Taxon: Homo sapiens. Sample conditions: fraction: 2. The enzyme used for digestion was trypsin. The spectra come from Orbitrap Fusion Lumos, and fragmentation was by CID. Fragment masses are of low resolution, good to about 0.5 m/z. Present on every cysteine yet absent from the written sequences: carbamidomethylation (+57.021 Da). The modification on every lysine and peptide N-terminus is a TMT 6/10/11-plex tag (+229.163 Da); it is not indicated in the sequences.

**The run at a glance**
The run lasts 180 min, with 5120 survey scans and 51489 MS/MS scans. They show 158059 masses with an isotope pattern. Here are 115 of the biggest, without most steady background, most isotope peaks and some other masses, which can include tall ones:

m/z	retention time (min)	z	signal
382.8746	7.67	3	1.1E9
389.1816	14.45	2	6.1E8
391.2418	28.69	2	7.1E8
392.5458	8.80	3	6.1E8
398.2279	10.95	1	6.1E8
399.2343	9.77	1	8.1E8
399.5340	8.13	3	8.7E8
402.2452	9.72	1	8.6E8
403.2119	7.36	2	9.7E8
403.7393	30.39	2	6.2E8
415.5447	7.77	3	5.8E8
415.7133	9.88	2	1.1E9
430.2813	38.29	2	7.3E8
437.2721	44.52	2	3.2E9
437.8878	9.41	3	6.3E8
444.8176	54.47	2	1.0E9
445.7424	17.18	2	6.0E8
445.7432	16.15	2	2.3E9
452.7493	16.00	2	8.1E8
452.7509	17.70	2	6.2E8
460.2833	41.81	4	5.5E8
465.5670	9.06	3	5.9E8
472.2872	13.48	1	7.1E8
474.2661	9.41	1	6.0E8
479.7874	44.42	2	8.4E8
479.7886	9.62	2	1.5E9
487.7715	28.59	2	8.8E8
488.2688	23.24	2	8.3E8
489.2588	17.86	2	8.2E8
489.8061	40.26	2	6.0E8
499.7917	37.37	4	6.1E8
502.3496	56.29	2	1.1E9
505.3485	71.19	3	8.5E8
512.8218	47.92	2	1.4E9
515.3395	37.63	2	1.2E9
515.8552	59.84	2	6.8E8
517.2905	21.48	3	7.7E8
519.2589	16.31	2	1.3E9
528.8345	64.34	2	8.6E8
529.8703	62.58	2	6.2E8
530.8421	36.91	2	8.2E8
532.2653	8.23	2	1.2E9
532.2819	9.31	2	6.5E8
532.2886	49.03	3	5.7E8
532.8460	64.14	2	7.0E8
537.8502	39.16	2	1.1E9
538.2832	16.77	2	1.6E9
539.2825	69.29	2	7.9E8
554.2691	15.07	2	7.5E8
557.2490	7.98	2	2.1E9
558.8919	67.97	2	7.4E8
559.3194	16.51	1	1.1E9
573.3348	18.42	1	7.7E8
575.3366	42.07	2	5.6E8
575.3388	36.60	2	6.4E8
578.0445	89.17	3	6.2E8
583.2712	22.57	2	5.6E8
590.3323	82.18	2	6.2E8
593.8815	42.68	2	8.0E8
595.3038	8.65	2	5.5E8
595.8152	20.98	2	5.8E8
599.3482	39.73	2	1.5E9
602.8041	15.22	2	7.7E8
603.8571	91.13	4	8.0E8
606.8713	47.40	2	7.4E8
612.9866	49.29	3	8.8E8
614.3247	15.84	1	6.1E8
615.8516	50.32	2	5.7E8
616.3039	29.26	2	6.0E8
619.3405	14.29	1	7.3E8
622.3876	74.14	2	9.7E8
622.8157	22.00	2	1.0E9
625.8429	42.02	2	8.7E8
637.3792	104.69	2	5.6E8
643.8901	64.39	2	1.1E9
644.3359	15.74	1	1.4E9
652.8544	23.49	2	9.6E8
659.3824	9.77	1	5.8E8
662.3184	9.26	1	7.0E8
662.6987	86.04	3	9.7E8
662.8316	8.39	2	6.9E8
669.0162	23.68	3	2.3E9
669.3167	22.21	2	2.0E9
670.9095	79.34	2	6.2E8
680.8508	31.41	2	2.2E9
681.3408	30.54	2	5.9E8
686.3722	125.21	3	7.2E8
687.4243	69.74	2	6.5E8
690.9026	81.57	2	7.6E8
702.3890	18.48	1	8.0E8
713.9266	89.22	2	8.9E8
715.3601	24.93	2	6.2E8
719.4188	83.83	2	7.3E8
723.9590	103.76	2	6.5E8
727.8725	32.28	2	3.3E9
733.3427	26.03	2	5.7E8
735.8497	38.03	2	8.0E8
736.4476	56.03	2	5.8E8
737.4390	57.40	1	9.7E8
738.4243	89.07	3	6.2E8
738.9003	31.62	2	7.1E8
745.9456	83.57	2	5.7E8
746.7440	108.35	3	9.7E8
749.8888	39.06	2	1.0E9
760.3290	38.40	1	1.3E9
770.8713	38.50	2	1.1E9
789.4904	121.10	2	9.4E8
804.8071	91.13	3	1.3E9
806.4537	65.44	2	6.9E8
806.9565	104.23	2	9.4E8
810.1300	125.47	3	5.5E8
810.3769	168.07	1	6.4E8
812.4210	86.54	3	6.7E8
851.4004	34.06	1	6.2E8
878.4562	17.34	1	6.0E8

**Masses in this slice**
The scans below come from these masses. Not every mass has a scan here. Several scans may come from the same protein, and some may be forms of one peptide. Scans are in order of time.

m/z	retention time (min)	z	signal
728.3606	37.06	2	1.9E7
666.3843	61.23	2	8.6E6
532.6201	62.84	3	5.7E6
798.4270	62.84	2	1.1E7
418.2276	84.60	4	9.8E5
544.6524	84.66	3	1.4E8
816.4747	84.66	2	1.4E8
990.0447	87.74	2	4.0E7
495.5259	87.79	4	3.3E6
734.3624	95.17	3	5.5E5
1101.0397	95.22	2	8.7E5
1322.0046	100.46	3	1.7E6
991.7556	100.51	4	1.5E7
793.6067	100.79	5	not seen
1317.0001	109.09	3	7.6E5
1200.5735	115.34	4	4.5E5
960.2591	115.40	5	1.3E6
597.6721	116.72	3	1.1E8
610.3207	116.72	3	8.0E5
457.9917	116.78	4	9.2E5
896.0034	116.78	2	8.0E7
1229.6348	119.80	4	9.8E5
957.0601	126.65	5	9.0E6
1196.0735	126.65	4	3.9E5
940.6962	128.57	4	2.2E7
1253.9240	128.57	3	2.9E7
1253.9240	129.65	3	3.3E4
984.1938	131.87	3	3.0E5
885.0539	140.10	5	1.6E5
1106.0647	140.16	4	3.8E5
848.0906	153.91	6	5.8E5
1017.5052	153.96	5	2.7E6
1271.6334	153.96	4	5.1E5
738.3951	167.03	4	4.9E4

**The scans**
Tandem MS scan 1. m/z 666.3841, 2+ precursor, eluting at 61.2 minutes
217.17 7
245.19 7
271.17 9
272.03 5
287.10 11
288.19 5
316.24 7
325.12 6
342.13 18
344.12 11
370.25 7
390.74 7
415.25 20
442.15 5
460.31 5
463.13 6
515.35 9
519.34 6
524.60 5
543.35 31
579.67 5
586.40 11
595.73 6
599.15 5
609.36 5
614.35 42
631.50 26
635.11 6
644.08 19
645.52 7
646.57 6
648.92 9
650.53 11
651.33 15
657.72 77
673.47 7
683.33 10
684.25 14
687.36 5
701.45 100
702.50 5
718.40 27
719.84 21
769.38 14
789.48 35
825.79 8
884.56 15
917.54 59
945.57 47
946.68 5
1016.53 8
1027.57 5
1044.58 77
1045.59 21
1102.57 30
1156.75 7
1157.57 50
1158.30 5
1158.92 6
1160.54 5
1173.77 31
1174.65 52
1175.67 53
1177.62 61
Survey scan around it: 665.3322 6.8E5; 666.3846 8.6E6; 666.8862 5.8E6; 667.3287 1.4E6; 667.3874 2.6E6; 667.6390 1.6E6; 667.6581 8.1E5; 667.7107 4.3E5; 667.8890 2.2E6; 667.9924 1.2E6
Top hit: GQQASPFVLR (high, 99%)
Protein: Mediator of RNA polymerase II transcription subunit 18 (MED18, Q9BUE0)
Matched peaks: [(271.17, "y2-NH3"), (287.10, "b1"), (288.19, "y2"), (316.24, "y5++"), (370.25, "y3-NH3"), (415.25, "b2"), (515.35, "a3"), (543.35, "b3"), (586.40, "a4"), (614.35, "b4"), (631.50, "y5"), (657.72, "p-H2O++"), (673.47, "a5"), (683.33, "b5-H2O"), (701.45, "b5"), (702.50, "b5 isotope"), (718.40, "y6"), (789.48, "y7"), (917.54, "y8"), (945.57, "b7"), (946.68, "b7 isotope"), (1044.58, "b8"), (1045.59, "y9"), (1157.57, "b9")]

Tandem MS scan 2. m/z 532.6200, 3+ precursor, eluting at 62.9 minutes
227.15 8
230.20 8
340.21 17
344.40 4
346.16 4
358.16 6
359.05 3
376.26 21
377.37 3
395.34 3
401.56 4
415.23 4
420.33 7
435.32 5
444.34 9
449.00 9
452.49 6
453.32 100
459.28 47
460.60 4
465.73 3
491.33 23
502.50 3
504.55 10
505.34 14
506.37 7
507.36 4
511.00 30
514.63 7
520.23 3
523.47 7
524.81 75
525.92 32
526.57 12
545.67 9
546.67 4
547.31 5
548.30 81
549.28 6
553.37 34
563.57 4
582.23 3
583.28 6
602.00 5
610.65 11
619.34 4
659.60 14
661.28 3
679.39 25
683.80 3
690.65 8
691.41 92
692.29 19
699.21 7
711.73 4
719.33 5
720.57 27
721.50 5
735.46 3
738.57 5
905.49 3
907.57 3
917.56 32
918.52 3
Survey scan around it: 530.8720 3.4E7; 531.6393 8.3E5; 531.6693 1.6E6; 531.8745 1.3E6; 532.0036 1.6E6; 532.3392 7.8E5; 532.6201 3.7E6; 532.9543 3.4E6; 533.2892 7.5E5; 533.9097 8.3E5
Top hit: YLGQPEMGDK (high, 99%)
Protein: Mediator of RNA polymerase II transcription subunit 18 (MED18, Q9BUE0)
Matched peaks: [(340.21, "y4++"), (376.26, "y1"), (377.37, "y1 isotope"), (444.34, "y6-H2O++"), (453.32, "y6++"), (459.28, "b6++"), (491.33, "y2"), (524.81, "b7++"), (526.57, "p-H2O+++"), (545.67, "y8++"), (548.30, "y3"), (549.28, "y3 isotope"), (553.37, "b8++"), (610.65, "b9++"), (679.39, "y4"), (691.41, "b4"), (692.29, "b4 isotope"), (905.49, "y6"), (917.56, "b6"), (918.52, "b6 isotope")]

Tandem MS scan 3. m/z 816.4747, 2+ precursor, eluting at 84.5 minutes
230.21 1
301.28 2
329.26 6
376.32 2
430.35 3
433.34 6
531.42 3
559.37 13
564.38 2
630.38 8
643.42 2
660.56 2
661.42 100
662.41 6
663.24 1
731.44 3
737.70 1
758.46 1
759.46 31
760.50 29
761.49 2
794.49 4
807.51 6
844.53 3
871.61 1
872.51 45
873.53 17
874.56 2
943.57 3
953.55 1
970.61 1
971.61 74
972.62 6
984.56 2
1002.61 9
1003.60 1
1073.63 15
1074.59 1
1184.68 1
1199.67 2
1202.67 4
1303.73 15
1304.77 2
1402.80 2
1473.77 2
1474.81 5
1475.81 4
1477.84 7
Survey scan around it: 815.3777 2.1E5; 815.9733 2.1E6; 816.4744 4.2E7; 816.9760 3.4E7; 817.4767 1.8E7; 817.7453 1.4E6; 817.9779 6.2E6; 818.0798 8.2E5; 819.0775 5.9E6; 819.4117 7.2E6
Top hit: VTEAEIVPMGK (high, 99%)
Protein: Filamin-B (FLNB, O75369)
Matched peaks: [(301.28, "a1"), (329.26, "b1"), (376.32, "y1"), (430.35, "b2"), (433.34, "y2"), (531.42, "a3"), (559.37, "b3"), (564.38, "y3"), (630.38, "b4"), (661.42, "y4"), (662.41, "y4 isotope"), (731.44, "a5"), (759.46, "b5"), (760.50, "y5"), (761.49, "y5 isotope"), (807.51, "p-H2O++"), (844.53, "a6"), (872.51, "b6"), (873.53, "y6"), (874.56, "y6 isotope"), (943.57, "a7"), (953.55, "b7-H2O"), (971.61, "b7"), (972.62, "b7 isotope"), (984.56, "y7-H2O"), (1002.61, "y7"), (1003.60, "y7 isotope"), (1073.63, "y8"), (1074.59, "y8 isotope"), (1184.68, "y9-H2O"), (1199.67, "b9"), (1202.67, "y9"), (1303.73, "y10"), (1304.77, "y10 isotope")]

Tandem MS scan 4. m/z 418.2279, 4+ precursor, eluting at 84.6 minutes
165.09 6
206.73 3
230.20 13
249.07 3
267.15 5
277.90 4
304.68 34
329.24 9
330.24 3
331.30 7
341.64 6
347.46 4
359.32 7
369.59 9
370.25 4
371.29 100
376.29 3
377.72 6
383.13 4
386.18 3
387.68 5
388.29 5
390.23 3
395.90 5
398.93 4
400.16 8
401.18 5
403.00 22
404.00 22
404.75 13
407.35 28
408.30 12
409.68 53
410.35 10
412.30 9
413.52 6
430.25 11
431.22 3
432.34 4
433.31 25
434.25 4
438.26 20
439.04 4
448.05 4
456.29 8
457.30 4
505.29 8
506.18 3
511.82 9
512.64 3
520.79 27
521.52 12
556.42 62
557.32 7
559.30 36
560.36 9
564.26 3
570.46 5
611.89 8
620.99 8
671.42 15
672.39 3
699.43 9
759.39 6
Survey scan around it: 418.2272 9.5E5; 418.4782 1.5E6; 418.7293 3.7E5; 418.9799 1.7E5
Top hit: unidentified

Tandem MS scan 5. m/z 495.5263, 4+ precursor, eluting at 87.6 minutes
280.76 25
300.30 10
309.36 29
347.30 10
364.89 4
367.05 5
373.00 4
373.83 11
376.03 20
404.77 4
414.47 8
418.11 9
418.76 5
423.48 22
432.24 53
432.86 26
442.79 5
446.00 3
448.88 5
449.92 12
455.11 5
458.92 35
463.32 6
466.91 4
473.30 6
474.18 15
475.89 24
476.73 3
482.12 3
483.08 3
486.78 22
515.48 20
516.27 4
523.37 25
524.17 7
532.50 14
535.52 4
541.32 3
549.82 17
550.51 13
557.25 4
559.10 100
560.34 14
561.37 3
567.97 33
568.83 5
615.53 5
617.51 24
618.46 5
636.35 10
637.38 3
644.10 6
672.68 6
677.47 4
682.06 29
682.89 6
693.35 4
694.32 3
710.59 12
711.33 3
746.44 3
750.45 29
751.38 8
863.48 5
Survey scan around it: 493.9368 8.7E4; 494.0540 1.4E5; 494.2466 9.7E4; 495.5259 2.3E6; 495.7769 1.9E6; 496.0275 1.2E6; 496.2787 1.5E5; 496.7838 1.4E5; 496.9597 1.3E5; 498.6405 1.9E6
Top hit: DAGYGGISLAVEGPSK (high, 99%)
Protein: Filamin-B (FLNB, O75369)
Matched peaks: [(280.76, "y3++"), (309.36, "y4++"), (373.83, "y5++"), (432.24, "b7++"), (458.92, "y7++"), (463.32, "y2"), (473.30, "b3"), (475.89, "b8++"), (515.48, "y8++"), (523.37, "b9-H2O++"), (532.50, "b9++"), (559.10, "y9++"), (567.97, "b10++"), (615.53, "y10++"), (617.51, "y4 or b11++"), (636.35, "b4"), (637.38, "b4 isotope"), (644.10, "y11++"), (682.06, "b12++"), (693.35, "b5"), (710.59, "b13++"), (746.44, "y5"), (750.45, "b6"), (751.38, "b6 isotope"), (863.48, "b7")]

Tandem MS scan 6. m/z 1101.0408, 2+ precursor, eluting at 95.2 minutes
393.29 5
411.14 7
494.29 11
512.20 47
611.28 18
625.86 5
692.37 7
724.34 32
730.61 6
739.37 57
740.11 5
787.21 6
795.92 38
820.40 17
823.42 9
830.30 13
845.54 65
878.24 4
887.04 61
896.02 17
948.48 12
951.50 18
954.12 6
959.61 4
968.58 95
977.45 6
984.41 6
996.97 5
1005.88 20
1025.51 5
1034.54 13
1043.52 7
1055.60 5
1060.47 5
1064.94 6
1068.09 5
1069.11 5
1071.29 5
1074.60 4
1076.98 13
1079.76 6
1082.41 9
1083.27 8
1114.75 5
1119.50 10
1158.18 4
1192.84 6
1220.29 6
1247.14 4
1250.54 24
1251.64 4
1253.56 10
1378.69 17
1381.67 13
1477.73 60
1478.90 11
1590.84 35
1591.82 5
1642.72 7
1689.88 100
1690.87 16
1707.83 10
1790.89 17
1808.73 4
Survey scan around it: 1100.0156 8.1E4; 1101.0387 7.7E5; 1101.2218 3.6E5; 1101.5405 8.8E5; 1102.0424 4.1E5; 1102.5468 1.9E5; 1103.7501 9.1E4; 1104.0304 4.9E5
Top hit: YTPTQQGNMQVLVTYGGD (high, 99%)
Protein: Filamin-B (FLNB, O75369)
Matched peaks: [(393.29, "b1"), (411.14, "y4"), (494.29, "b2"), (512.20, "y5"), (611.28, "y6"), (692.37, "b4"), (724.34, "y7"), (820.40, "b5"), (823.42, "y8"), (948.48, "b6"), (951.50, "y9"), (977.45, "a7"), (1082.41, "y10"), (1119.50, "b8"), (1250.54, "b9"), (1251.64, "b9 isotope"), (1253.56, "y12"), (1378.69, "b10"), (1381.67, "y13"), (1477.73, "b11"), (1478.90, "b11 isotope"), (1590.84, "b12"), (1591.82, "b12 isotope"), (1689.88, "b13"), (1690.87, "b13 isotope"), (1707.83, "y16"), (1790.89, "b14"), (1808.73, "y17")]

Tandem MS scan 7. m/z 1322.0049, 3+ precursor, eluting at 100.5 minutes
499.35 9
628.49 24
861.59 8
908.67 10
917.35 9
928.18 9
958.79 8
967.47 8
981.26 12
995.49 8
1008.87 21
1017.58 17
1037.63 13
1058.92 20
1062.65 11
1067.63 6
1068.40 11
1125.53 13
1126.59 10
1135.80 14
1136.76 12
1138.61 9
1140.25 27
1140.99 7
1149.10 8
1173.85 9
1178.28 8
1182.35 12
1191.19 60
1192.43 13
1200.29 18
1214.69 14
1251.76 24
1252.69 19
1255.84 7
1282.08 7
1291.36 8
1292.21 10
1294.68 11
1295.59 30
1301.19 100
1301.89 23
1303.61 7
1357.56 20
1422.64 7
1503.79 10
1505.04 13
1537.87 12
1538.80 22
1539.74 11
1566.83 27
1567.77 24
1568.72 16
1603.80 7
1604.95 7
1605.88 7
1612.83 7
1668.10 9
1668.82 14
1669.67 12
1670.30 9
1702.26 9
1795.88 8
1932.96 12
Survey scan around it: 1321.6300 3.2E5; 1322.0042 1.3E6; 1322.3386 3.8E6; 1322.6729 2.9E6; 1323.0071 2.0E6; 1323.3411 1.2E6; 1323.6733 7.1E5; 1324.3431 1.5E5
Top hit: GLVEPVNVVDNGDGTHTVTYTPSQEGPYM(+15.99)VSVK (high, 99%)
Protein: Filamin-B (FLNB, O75369)
Matched peaks: [(499.35, "b3"), (628.49, "b4"), (917.35, "b16++"), (967.47, "b17++"), (1037.63, "b8"), (1067.63, "b19++"), (1125.53, "y8"), (1126.59, "y8 isotope"), (1140.25, "b20-H2O++"), (1149.10, "b20++"), (1251.76, "b10"), (1252.69, "b10 isotope"), (1291.36, "y22-H2O++"), (1357.56, "y23++"), (1537.87, "b13"), (1566.83, "y12"), (1567.77, "y12 isotope"), (1668.82, "y29++"), (1702.26, "b30++")]

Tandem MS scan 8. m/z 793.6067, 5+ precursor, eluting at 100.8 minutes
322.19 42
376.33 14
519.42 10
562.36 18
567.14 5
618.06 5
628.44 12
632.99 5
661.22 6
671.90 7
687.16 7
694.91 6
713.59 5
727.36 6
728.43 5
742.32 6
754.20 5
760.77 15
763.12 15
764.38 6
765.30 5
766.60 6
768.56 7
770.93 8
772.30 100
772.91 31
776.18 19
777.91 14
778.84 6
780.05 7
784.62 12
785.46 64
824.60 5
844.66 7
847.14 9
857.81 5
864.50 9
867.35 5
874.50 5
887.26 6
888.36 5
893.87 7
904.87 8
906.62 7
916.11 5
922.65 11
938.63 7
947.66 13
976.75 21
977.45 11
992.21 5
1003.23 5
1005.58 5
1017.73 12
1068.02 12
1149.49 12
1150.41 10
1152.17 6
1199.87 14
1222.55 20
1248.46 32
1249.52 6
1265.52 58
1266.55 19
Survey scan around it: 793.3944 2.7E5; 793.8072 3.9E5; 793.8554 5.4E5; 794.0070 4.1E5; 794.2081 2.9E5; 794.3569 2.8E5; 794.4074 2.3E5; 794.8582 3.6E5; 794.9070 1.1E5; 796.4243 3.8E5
Same neutral mass as scan 7, in a different charge state and at about the same time. Recurring here: that scan's b4, b19++ and b20++.
Top hit: GLVEPVNVVDNGDGTHTVTYTPSQEGPYM(+15.99)VSVK (fairly high, 90%)
Protein: Filamin-B (FLNB, O75369)
Matched peaks: [(376.33, "y1"), (519.42, "b8++"), (562.36, "y3"), (628.44, "b4"), (824.60, "b6"), (916.11, "y14++"), (938.63, "b7"), (976.75, "y25+++"), (1068.02, "b19++"), (1149.49, "b20++"), (1199.87, "b21++"), (1248.46, "b22++")]

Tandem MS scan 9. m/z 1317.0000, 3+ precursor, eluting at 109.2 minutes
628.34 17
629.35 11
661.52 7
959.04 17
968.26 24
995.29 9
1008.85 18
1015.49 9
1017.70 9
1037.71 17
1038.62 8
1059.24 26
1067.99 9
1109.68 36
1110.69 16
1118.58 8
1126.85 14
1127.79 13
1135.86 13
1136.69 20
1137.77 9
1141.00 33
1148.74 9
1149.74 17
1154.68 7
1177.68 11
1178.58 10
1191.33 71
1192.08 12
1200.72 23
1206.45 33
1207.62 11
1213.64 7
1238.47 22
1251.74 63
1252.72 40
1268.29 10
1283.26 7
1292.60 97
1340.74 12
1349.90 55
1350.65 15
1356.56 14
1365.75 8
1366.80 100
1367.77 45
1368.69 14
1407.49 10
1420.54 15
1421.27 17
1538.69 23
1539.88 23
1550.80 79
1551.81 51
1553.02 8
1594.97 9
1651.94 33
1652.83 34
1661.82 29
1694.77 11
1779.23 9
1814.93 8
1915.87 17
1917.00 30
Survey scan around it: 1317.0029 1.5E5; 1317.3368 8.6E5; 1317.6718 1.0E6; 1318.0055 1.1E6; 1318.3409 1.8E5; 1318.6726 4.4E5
Relative to scan 7, this peptide measures about 15.01 Da lighter. Recurring here: that scan's b4, b8, b10 and b19++. Shifted by that mass, divided by the ion's charge: that scan's b30++ to 1694.77, y23++ to 1349.90.
Top hit: GLVEPVNVVDN(+0.98)GDGTHTVTYTPSQEGPYMVSVK (low, 60%)
Protein: Filamin-B (FLNB, O75369), if the peptide is right
Matched peaks: [(628.34, "b4"), (661.52, "y4"), (968.26, "b17++"), (1017.70, "b18++"), (1037.71, "b8"), (1038.62, "b8 isotope"), (1067.99, "b19++"), (1109.68, "y8"), (1110.69, "y8 isotope"), (1136.69, "b9"), (1137.77, "b9 isotope"), (1149.74, "b20++"), (1177.68, "y19++"), (1191.33, "b21-H2O++"), (1206.45, "y20++"), (1238.47, "y9"), (1251.74, "b10"), (1252.72, "b10 isotope"), (1292.60, "y22++ or b23++"), (1340.74, "y23-H2O++"), (1349.90, "y23++"), (1356.56, "b24++"), (1366.80, "y10 or b11"), (1407.49, "y24++"), (1420.54, "b25++"), (1538.69, "b13"), (1539.88, "b13 isotope"), (1550.80, "y12"), (1551.81, "y12 isotope"), (1651.94, "y13"), (1652.83, "y13 isotope"), (1694.77, "b30++"), (1814.93, "y14"), (1915.87, "y15"), (1917.00, "b17-H2O")]

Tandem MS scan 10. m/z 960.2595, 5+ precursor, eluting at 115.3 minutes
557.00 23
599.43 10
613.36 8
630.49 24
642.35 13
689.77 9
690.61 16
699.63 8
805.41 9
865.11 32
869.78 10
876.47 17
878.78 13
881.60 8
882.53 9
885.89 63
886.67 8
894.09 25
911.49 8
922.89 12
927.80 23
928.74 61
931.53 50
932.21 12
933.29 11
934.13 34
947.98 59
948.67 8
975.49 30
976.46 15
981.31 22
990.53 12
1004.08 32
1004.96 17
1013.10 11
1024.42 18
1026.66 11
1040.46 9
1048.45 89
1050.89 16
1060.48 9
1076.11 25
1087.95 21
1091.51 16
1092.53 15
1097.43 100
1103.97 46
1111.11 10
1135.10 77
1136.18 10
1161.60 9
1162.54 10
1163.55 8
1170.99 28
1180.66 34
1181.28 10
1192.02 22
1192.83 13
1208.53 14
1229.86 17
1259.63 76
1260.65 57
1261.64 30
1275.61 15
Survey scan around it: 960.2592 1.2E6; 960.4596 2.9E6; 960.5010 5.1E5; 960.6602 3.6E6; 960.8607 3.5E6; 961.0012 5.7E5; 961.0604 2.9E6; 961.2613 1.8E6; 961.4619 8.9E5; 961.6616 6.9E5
Top hit: EPGEYAVHIM(+15.99)CDDEDIKDSPYMAFIHPATGGYNPDLVR (medium, 70%); else EPGEYAVHIMCDDEDIKDSPYM(+15.99)AFIHPATGGYNPDLVR (very low, 30%)
The peaks do not settle the modification site.
Protein: Filamin-B (FLNB, O75369)
Matched peaks (first sequence): [(557.00, "b8++"), (599.43, "y5"), (613.36, "b9++"), (630.49, "y12++"), (642.35, "b4"), (805.41, "b5"), (876.47, "y7 or b6"), (931.53, "y23+++"), (975.49, "b7"), (976.46, "b7 isotope"), (990.53, "y9"), (1004.08, "b15++"), (1060.48, "b16++ or y19++"), (1091.51, "y10"), (1103.97, "y20++"), (1162.54, "y11"), (1163.55, "y11 isotope"), (1180.66, "b26+++"), (1259.63, "y12"), (1260.65, "y12 isotope")]

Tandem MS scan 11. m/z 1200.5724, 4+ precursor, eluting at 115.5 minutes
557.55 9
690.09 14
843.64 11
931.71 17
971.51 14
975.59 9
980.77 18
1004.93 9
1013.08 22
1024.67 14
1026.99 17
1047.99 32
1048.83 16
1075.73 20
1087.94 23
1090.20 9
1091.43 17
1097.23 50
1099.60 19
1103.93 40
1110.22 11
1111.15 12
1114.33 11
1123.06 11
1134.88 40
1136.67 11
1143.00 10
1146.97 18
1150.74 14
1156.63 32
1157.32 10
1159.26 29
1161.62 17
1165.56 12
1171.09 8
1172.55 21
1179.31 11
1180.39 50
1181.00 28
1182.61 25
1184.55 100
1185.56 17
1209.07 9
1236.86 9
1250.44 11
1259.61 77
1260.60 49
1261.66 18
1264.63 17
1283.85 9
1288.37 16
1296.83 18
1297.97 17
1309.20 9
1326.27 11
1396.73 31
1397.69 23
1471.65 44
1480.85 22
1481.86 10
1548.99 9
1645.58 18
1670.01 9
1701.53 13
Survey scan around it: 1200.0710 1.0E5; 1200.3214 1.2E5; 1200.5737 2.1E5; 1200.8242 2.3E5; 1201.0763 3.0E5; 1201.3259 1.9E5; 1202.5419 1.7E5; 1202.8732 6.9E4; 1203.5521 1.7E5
Top hit: EPGEYAVHIM(+15.99)CDDEDIKDSPYMAFIHPATGGYNPDLVR as its M+2 isotope (very low, 25%); else EPGEYAVHIMCDDEDIKDSPYM(+15.99)AFIHPATGGYNPDLVR as its M+2 isotope (very low, 20%)
The peaks do not settle the modification site.
Protein: Filamin-B (FLNB, O75369), if the peptide is right
Matched peaks (first sequence): [(975.59, "b7"), (980.77, "b21+++"), (1047.99, "b23+++"), (1091.43, "y10"), (1097.23, "b24+++"), (1103.93, "y20++"), (1134.88, "b25+++"), (1180.39, "b26+++"), (1259.61, "y12"), (1260.60, "y12 isotope"), (1296.83, "b18++"), (1396.73, "y13"), (1397.69, "y13 isotope"), (1701.53, "b25++")]

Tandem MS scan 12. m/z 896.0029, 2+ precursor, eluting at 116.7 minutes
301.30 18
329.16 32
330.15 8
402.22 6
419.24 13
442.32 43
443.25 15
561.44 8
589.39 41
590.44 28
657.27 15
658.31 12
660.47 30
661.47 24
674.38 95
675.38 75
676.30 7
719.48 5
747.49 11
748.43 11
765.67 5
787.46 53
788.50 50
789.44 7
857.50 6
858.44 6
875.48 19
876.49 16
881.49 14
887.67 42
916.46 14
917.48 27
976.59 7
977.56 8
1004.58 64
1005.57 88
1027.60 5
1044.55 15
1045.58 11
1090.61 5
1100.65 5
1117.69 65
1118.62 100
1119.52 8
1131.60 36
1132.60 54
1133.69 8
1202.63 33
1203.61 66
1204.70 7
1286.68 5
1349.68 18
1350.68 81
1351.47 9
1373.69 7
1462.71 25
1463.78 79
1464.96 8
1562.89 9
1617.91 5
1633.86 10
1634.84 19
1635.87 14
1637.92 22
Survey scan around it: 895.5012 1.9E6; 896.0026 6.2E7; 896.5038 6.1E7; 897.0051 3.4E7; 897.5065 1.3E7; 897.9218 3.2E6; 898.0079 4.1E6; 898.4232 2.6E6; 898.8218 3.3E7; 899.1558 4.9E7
Top hit: VLFASQEIPASPFR (high, 99%)
Protein: Filamin-B (FLNB, O75369)
Matched peaks: [(301.30, "a1"), (329.16, "b1"), (402.22, "y3-NH3"), (419.24, "y3"), (442.32, "b2"), (443.25, "b2 isotope"), (561.44, "a3"), (589.39, "b3"), (657.27, "y6-NH3"), (660.47, "b4"), (674.38, "y6"), (719.48, "a5"), (747.49, "b5"), (787.46, "y7"), (857.50, "b6-H2O"), (858.44, "b6-NH3"), (875.48, "b6"), (916.46, "y8"), (976.59, "a7"), (1004.58, "b7"), (1027.60, "y9-NH3"), (1044.55, "y9"), (1045.58, "y9 isotope"), (1100.65, "b8-NH3"), (1117.69, "b8"), (1131.60, "y10"), (1202.63, "y11"), (1349.68, "y12"), (1462.71, "y13")]

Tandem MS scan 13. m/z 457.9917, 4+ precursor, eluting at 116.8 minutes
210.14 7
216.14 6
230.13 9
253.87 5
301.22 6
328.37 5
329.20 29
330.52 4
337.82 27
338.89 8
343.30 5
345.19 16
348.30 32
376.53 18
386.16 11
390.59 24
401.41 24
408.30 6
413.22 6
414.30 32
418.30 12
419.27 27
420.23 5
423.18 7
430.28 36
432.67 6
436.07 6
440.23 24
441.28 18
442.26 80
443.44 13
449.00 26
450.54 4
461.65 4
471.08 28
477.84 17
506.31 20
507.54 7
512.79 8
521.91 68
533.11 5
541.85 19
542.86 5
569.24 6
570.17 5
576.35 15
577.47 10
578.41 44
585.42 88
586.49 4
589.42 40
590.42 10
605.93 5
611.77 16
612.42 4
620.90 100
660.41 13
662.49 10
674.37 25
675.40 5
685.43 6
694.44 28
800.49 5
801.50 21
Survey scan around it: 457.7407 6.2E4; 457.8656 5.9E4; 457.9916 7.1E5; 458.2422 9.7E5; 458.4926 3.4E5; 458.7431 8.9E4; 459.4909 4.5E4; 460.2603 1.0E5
Against scan 12, the neutral mass is about 37.95 Da heavier. The peaks in common include that scan's b1, b2, b3, b4, y3 and y6.
Top hit: VLFASQEIPASPFR, carrying a calcium ion in place of two protons (+37.947 Da) at an undetermined site (fairly high, 90%)
Protein: Filamin-B (FLNB, O75369)
Matched peaks: [(210.14, "y3++"), (301.22, "a1"), (329.20, "b1"), (337.82, "y6++"), (414.30, "a2"), (419.27, "y3"), (420.23, "y3 isotope"), (442.26, "b2"), (443.44, "b2 isotope"), (477.84, "y8++"), (506.31, "y4"), (512.79, "b7-H2O++"), (521.91, "b7++"), (541.85, "y9++"), (578.41, "b8++"), (585.42, "y10++"), (589.42, "b3"), (590.42, "b3 isotope"), (620.90, "y11++"), (660.41, "b4"), (662.49, "b10++"), (674.37, "y6"), (675.40, "y6 isotope"), (694.44, "y12++")]

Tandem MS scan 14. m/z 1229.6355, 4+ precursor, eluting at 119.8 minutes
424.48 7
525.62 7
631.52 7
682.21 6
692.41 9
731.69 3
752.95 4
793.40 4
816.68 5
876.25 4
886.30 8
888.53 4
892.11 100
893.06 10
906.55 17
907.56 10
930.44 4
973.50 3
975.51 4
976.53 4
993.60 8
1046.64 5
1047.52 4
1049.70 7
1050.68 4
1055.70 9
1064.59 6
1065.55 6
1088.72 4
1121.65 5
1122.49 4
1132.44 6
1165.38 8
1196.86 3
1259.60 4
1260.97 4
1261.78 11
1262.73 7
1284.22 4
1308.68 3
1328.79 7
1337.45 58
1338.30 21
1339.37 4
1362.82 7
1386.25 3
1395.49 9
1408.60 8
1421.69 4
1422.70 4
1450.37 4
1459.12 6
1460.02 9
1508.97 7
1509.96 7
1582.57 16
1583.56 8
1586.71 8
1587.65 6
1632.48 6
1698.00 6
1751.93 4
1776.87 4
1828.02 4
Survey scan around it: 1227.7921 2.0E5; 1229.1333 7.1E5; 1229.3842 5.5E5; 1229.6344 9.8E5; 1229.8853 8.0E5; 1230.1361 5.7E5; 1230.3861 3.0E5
Top hit: FTVDTISAGQGDVMVFVEDPEGNKEEAQVTPDSDKNK as its M+2 isotope (fairly high, 85%); else FTVDTISAGQGDVMVFVEDPEGN(+0.98)KEEAQVTPDSDKNK as its M+1 isotope (very low, 5%)
A deamidated peptide is hard to tell from a heavier isotope of the unmodified one.
Protein: Filamin-B (FLNB, O75369)
Matched peaks (first sequence): [(424.48, "y3++"), (631.52, "y7++"), (692.41, "b4"), (793.40, "b5"), (888.53, "b6-H2O"), (892.11, "y18+++"), (906.55, "b6"), (907.56, "b6 isotope"), (975.51, "b7-H2O"), (993.60, "b7"), (1046.64, "b8-H2O"), (1047.52, "b8-H2O isotope"), (1049.70, "y5"), (1050.68, "y5 isotope"), (1055.70, "y22+++"), (1064.59, "b8"), (1121.65, "b9"), (1122.49, "b9 isotope"), (1165.38, "y25+++"), (1261.78, "y7"), (1337.45, "y18++"), (1362.82, "y8"), (1421.69, "b12"), (1422.70, "b12 isotope"), (1450.37, "y20-H2O++"), (1508.97, "y21++"), (1582.57, "y22++")]

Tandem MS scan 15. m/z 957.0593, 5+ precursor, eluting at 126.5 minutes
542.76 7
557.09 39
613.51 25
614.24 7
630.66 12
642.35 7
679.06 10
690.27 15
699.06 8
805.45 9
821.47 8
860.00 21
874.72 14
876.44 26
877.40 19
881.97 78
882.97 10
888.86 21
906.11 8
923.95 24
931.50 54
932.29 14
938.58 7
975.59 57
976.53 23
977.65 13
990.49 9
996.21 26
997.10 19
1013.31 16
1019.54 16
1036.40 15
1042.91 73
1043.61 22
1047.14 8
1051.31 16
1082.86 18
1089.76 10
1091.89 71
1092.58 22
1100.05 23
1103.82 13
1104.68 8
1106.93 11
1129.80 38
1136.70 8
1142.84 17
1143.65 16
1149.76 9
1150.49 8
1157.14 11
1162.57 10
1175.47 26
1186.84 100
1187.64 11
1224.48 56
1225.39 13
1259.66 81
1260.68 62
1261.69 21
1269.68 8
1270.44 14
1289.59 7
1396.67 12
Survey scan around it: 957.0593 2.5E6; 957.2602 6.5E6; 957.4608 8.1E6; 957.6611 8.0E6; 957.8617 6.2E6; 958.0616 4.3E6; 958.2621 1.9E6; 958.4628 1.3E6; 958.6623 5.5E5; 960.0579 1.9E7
Top hit: EPGEYAVHIMCDDEDIKDSPYMAFIHPATGGYNPDLVR (high, 99%)
Protein: Filamin-B (FLNB, O75369)
Matched peaks: [(557.09, "b8++"), (613.51, "b9++"), (642.35, "b4"), (679.06, "b10++"), (699.06, "y13++"), (805.45, "b5"), (876.44, "y7 or b6"), (931.50, "y23+++"), (938.58, "b14++"), (975.59, "b7"), (976.53, "b7 isotope"), (990.49, "y9"), (996.21, "b15++"), (1042.91, "b23+++"), (1091.89, "b24+++"), (1103.82, "y20++"), (1142.84, "y28+++"), (1162.57, "y11"), (1259.66, "y12"), (1260.68, "y12 isotope"), (1269.68, "y31+++"), (1396.67, "y13")]

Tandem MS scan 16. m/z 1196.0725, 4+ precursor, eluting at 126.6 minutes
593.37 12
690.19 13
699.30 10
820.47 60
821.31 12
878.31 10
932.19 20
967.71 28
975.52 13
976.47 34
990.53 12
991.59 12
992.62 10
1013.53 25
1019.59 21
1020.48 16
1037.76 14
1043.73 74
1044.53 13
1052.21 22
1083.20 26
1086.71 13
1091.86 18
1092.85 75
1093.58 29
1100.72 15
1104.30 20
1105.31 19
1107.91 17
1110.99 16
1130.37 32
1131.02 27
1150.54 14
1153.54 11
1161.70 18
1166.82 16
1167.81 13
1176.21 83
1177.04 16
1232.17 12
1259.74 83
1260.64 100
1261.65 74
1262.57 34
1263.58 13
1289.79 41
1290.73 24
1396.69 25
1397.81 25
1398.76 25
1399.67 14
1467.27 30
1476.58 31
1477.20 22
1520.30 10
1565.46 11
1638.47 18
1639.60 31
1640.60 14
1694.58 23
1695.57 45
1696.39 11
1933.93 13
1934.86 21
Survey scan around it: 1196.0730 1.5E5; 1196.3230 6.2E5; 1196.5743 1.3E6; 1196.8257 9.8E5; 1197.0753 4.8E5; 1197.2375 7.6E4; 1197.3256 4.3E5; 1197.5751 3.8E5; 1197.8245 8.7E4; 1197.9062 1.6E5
Same neutral mass as scan 15, at another charge and at about the same time. Shared peaks include scan 15's b7, y9, y12 and y13.
Top hit: EPGEYAVHIMCDDEDIKDSPYMAFIHPATGGYNPDLVR (low, 60%)
Protein: Filamin-B (FLNB, O75369), if the peptide is right
Matched peaks: [(975.52, "b7"), (990.53, "y9"), (1259.74, "y12"), (1396.69, "y13"), (1397.81, "y13 isotope")]

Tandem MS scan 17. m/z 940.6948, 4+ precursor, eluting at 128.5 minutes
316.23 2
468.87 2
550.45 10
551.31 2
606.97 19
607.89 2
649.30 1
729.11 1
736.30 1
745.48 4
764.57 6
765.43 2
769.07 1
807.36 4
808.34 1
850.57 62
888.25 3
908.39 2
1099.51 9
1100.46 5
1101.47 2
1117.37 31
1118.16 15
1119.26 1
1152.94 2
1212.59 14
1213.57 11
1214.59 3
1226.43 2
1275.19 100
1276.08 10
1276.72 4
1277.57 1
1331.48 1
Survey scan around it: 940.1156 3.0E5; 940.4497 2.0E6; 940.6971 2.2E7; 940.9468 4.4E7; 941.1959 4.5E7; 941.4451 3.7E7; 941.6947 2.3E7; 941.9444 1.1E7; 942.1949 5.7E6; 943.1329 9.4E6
Top hit: DGSCSAEYIPFAPGDYDVNITYGGAHIPGSPFR (fairly high, 90%)
Protein: Filamin-B (FLNB, O75369)
Matched peaks: [(468.87, "b7++"), (550.45, "b8++"), (606.97, "b9++"), (649.30, "b4"), (736.30, "b5"), (745.48, "y21+++"), (764.57, "b12++"), (807.36, "b6"), (808.34, "b6 isotope"), (850.57, "y24+++"), (888.25, "y25+++"), (1099.51, "b8"), (1100.46, "b8 isotope"), (1117.37, "y21++"), (1152.94, "y22++"), (1212.59, "b9"), (1213.57, "b9 isotope")]

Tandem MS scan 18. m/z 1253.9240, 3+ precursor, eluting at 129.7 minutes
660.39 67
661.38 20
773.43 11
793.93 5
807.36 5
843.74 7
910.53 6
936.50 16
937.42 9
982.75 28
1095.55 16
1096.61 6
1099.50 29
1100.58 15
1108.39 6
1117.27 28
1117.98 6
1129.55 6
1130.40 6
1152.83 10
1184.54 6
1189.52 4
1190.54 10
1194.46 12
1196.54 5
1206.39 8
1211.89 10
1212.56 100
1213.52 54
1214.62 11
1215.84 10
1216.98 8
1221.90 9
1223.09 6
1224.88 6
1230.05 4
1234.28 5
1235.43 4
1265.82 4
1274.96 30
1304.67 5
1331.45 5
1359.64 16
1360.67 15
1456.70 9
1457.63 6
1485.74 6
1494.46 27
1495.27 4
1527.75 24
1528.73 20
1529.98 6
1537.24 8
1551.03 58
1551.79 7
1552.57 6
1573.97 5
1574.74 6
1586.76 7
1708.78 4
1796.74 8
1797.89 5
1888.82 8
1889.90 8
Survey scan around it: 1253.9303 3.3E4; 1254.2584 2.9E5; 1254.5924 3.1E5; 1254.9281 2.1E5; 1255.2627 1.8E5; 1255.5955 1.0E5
Same neutral mass as scan 17, in a different charge state. The peaks in common include that scan's b6, b8, b9, y21++ and y22++.
Top hit: DGSCSAEYIPFAPGDYDVNITYGGAHIPGSPFR (fairly high, 90%)
Protein: Filamin-B (FLNB, O75369)
Matched peaks: [(660.39, "y6"), (661.38, "y6 isotope"), (773.43, "y7"), (793.93, "y15++"), (807.36, "b6"), (910.53, "y8"), (936.50, "b7"), (937.42, "b7 isotope"), (982.75, "y18++"), (1095.55, "y11"), (1096.61, "y11 isotope"), (1099.50, "b8"), (1100.58, "b8 isotope"), (1117.27, "y21++"), (1152.83, "y22++"), (1184.54, "a9"), (1212.56, "b9"), (1213.52, "b9 isotope"), (1265.82, "y24-H2O++"), (1274.96, "y24++"), (1331.45, "y25++"), (1359.64, "y13"), (1360.67, "y13 isotope"), (1456.70, "b11"), (1457.63, "b11 isotope"), (1494.46, "b26++"), (1527.75, "b12"), (1528.73, "b12 isotope"), (1551.03, "b27++"), (1586.76, "y15"), (1708.78, "y32++"), (1796.74, "b15"), (1797.89, "b15 isotope")]

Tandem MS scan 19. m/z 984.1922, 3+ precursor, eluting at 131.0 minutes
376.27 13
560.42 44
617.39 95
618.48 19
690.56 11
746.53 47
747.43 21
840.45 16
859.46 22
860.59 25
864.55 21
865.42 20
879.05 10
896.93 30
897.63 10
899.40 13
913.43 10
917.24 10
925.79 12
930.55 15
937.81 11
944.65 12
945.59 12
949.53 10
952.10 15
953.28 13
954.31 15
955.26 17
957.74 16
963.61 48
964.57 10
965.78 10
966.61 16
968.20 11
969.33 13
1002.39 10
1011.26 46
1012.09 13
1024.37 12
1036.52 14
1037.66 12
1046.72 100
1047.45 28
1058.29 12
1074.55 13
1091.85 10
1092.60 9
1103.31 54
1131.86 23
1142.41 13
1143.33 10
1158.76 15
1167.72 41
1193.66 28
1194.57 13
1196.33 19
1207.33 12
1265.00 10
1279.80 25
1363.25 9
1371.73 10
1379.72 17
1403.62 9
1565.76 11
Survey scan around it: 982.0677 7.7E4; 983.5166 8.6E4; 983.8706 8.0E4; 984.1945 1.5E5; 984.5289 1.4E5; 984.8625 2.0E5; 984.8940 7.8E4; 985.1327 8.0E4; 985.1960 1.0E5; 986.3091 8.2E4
Top hit: TATFTIVTEDAGEGGLDLAIEGPSK (high, 99%)
Protein: Filamin-B (FLNB, O75369)
Matched peaks: [(376.27, "y1"), (560.42, "y3"), (617.39, "y4"), (618.48, "y4 isotope"), (746.53, "y5"), (747.43, "y5 isotope"), (840.45, "b15++"), (859.46, "y6"), (864.55, "b6"), (896.93, "b16++"), (930.55, "y7"), (945.59, "b7-H2O or b17-H2O++"), (963.61, "b7"), (964.57, "b7 isotope"), (1011.26, "b18++"), (1046.72, "b19++"), (1103.31, "b20++"), (1158.76, "y9 or b21-H2O++"), (1167.72, "b21++"), (1193.66, "b9"), (1194.57, "b9 isotope"), (1196.33, "b22++"), (1379.72, "b11"), (1565.76, "b13")]

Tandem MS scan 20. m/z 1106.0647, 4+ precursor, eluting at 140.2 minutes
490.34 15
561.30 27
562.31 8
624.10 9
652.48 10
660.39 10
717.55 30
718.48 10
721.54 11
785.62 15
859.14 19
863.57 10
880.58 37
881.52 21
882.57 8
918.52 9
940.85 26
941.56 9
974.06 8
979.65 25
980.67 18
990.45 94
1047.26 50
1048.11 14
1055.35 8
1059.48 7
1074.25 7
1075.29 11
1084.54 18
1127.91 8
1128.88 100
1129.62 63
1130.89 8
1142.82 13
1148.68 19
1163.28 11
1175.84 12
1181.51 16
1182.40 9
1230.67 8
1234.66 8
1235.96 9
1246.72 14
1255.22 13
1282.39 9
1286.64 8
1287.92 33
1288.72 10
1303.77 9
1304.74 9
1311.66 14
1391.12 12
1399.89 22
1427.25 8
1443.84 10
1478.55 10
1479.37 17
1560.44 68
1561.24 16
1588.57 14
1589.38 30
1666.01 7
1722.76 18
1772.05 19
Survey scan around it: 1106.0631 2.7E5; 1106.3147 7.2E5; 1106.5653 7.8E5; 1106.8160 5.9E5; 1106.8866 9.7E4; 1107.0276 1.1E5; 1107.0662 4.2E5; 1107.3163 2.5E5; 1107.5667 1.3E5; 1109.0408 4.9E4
Top hit: YMGSHIPESPLQFYVNYPNSGSVSAYGPGLVYGVANK (fairly high, 90%)
Protein: Filamin-B (FLNB, O75369)
Matched peaks: [(490.34, "y2"), (561.30, "y3"), (562.31, "y3 isotope"), (624.10, "y10++"), (652.48, "y11++"), (660.39, "y4"), (717.55, "y5"), (718.48, "y5 isotope"), (721.54, "b11++"), (785.62, "b12++"), (859.14, "b13++"), (863.57, "y6-NH3"), (880.58, "y6"), (881.52, "y6 isotope"), (918.52, "b6"), (940.85, "b14++"), (979.65, "y7"), (980.67, "y7 isotope"), (990.45, "b15++"), (1047.26, "b16++"), (1128.88, "b17++"), (1246.72, "y10"), (1303.77, "y11"), (1304.74, "y11 isotope"), (1478.55, "b25++"), (1588.57, "b27++")]

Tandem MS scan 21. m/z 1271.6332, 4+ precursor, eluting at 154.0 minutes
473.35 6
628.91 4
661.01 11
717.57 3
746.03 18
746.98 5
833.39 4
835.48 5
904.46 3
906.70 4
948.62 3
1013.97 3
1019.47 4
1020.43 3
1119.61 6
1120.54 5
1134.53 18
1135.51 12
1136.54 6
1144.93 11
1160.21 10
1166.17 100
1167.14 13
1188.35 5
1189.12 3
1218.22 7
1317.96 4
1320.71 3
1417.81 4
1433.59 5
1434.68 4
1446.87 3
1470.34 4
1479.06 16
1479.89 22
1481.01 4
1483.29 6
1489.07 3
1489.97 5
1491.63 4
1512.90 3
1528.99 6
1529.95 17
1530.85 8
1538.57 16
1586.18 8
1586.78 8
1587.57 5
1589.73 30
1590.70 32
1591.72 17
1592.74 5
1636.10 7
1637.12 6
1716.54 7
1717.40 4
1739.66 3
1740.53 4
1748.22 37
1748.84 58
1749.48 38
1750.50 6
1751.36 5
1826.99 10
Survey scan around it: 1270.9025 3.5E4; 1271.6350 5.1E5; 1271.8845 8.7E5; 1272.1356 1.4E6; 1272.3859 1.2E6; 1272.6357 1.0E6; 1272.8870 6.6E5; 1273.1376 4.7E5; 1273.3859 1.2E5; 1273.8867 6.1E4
Top hit: EAM(+15.99)QQADDWLGVPQVITPEEIIHPDVDEHSVM(+15.99)TYLSQFPK (fairly high, 90%)
Protein: Filamin-B (FLNB, O75369)
Matched peaks: [(473.35, "y2"), (661.01, "b9++"), (746.03, "b11++"), (833.39, "b5"), (835.48, "y5"), (904.46, "b6"), (906.70, "y13++"), (948.62, "y6"), (1019.47, "b7"), (1020.43, "b7 isotope"), (1119.61, "y17++"), (1134.53, "b8"), (1135.51, "b8 isotope"), (1320.71, "b9"), (1433.59, "b10"), (1434.68, "b10 isotope"), (1479.06, "y23++"), (1529.95, "b25++"), (1586.18, "y25++"), (1589.73, "b12"), (1590.70, "b12 isotope"), (1748.22, "y28++")]

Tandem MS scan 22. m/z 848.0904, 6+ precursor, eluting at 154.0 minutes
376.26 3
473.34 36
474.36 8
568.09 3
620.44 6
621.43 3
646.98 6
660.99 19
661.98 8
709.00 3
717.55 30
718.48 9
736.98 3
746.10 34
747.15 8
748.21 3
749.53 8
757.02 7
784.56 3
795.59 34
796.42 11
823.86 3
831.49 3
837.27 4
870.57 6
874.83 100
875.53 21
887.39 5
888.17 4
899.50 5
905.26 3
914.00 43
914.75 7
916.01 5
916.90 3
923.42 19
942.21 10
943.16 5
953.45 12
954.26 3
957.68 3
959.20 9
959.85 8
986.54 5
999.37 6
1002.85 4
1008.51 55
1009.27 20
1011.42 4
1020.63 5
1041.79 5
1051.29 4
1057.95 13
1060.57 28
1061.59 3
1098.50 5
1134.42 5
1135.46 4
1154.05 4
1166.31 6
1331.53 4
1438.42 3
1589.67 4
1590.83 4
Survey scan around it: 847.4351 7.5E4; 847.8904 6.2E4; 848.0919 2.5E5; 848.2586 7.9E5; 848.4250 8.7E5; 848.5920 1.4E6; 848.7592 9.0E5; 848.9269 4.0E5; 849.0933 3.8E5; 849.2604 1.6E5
Same neutral mass as scan 21, at another charge and at about the same time. The peaks in common include that scan's b8, b9++, b11++, b12 and y2.
Top hit: EAM(+15.99)QQADDWLGVPQVITPEEIIHPDVDEHSVM(+15.99)TYLSQFPK (fairly high, 90%)
Protein: Filamin-B (FLNB, O75369)
Matched peaks: [(376.26, "y1"), (473.34, "y2"), (474.36, "y2 isotope"), (620.44, "y3"), (621.43, "y3 isotope"), (660.99, "b9++"), (717.55, "b10++"), (746.10, "b11++"), (795.59, "b12++"), (887.39, "b6-NH3"), (1057.95, "y25+++"), (1134.42, "b8"), (1589.67, "b12"), (1590.83, "b12 isotope")]

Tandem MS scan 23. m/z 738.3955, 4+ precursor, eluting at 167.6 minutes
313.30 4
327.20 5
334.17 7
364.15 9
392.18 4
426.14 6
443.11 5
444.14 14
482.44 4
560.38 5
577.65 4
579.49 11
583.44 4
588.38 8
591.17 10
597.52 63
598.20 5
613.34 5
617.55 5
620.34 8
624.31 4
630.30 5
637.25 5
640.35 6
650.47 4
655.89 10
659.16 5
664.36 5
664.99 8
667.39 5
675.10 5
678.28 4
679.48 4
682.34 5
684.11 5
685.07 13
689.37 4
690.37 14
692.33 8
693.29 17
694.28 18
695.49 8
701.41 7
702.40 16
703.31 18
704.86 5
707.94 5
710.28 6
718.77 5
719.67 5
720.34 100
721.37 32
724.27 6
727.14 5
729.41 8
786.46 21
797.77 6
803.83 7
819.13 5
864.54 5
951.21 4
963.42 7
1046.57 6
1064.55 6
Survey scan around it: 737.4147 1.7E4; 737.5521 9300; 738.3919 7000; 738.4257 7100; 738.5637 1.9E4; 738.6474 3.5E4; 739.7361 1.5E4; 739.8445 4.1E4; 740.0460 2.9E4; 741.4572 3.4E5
The same neutral mass as scan 19, in a different charge state, but 37 min later. Shared peaks include that scan's b6, b7 and y3.
Top hit: TATFTIVTEDAGEGGLDLAIEGPSK (fairly high, 90%)
Protein: Filamin-B (FLNB, O75369)
Matched peaks: [(560.38, "y3"), (597.52, "b9++"), (650.47, "b4"), (690.37, "b11++"), (693.29, "y12++"), (786.46, "y14++"), (864.54, "b6"), (963.42, "b7"), (1064.55, "b8")]

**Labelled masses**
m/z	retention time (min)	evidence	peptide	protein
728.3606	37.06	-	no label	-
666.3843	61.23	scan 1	GQQASPFVLR	MED18
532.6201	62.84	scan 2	YLGQPEMGDK	MED18
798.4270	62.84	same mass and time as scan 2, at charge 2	YLGQPEMGDK	MED18
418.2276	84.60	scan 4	no label	-
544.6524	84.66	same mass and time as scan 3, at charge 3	VTEAEIVPMGK	FLNB
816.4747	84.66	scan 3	VTEAEIVPMGK	FLNB
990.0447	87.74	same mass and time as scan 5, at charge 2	DAGYGGISLAVEGPSK	FLNB
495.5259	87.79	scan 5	DAGYGGISLAVEGPSK	FLNB
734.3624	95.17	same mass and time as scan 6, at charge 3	YTPTQQGNMQVLVTYGGD	FLNB
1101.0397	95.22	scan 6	YTPTQQGNMQVLVTYGGD	FLNB
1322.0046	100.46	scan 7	GLVEPVNVVDNGDGTHTVTYTPSQEGPYM(+15.99)VSVK	FLNB
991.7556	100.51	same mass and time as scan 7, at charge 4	GLVEPVNVVDNGDGTHTVTYTPSQEGPYM(+15.99)VSVK	FLNB
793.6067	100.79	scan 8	GLVEPVNVVDNGDGTHTVTYTPSQEGPYM(+15.99)VSVK	FLNB
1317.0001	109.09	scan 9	GLVEPVNVVDN(+0.98)GDGTHTVTYTPSQEGPYMVSVK (uncertain)	FLNB, if the peptide is right
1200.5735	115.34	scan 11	EPGEYAVHIM(+15.99)CDDEDIKDSPYMAFIHPATGGYNPDLVR as its M+2 isotope (only a guess)	FLNB, if the peptide is right
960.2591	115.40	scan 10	EPGEYAVHIM(+15.99)CDDEDIKDSPYMAFIHPATGGYNPDLVR (site uncertain)	FLNB
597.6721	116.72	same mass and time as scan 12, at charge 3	VLFASQEIPASPFR	FLNB
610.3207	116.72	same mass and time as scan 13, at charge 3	VLFASQEIPASPFR plus a calcium ion in place of two protons (+37.947 Da), site not determined	FLNB
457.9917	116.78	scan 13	VLFASQEIPASPFR with a calcium ion in place of two protons (+37.947 Da); the site is not settled	FLNB
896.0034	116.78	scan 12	VLFASQEIPASPFR	FLNB
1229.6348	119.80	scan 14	FTVDTISAGQGDVMVFVEDPEGNKEEAQVTPDSDKNK as its M+2 isotope	FLNB
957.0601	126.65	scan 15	EPGEYAVHIMCDDEDIKDSPYMAFIHPATGGYNPDLVR	FLNB
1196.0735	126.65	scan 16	EPGEYAVHIMCDDEDIKDSPYMAFIHPATGGYNPDLVR (uncertain)	FLNB, if the peptide is right
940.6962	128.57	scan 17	DGSCSAEYIPFAPGDYDVNITYGGAHIPGSPFR	FLNB
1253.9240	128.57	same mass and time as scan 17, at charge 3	DGSCSAEYIPFAPGDYDVNITYGGAHIPGSPFR	FLNB
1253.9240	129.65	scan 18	DGSCSAEYIPFAPGDYDVNITYGGAHIPGSPFR	FLNB
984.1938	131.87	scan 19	TATFTIVTEDAGEGGLDLAIEGPSK	FLNB
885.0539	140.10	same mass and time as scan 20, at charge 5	YMGSHIPESPLQFYVNYPNSGSVSAYGPGLVYGVANK	FLNB
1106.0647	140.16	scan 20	YMGSHIPESPLQFYVNYPNSGSVSAYGPGLVYGVANK	FLNB
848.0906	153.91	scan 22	EAM(+15.99)QQADDWLGVPQVITPEEIIHPDVDEHSVM(+15.99)TYLSQFPK	FLNB
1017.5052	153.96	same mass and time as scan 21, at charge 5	EAM(+15.99)QQADDWLGVPQVITPEEIIHPDVDEHSVM(+15.99)TYLSQFPK	FLNB
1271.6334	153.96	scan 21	EAM(+15.99)QQADDWLGVPQVITPEEIIHPDVDEHSVM(+15.99)TYLSQFPK	FLNB
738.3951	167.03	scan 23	TATFTIVTEDAGEGGLDLAIEGPSK	FLNB

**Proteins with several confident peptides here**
- Scans 1 and 2: 2 peptides of Mediator of RNA polymerase II transcription subunit 18 (MED18, Q9BUE0). These scans cover residues 62-71 and 87-96 of its 208 residues.
- Scans 3, 5, 6, 7, 8, 10, 12, 13, 14, 15, 17, 18, 19, 20, 21, 22 and 23: 11 peptides of Filamin-B (FLNB, O75369). These scans cover residues 200-239, 277-313, 612-649, 823-836, 910-927, 1380-1412, 1464-1496, 1802-1863, 2029-2044 and 2140-2150 of its 2602 residues. Scans 9, 11 and 16 may belong here too.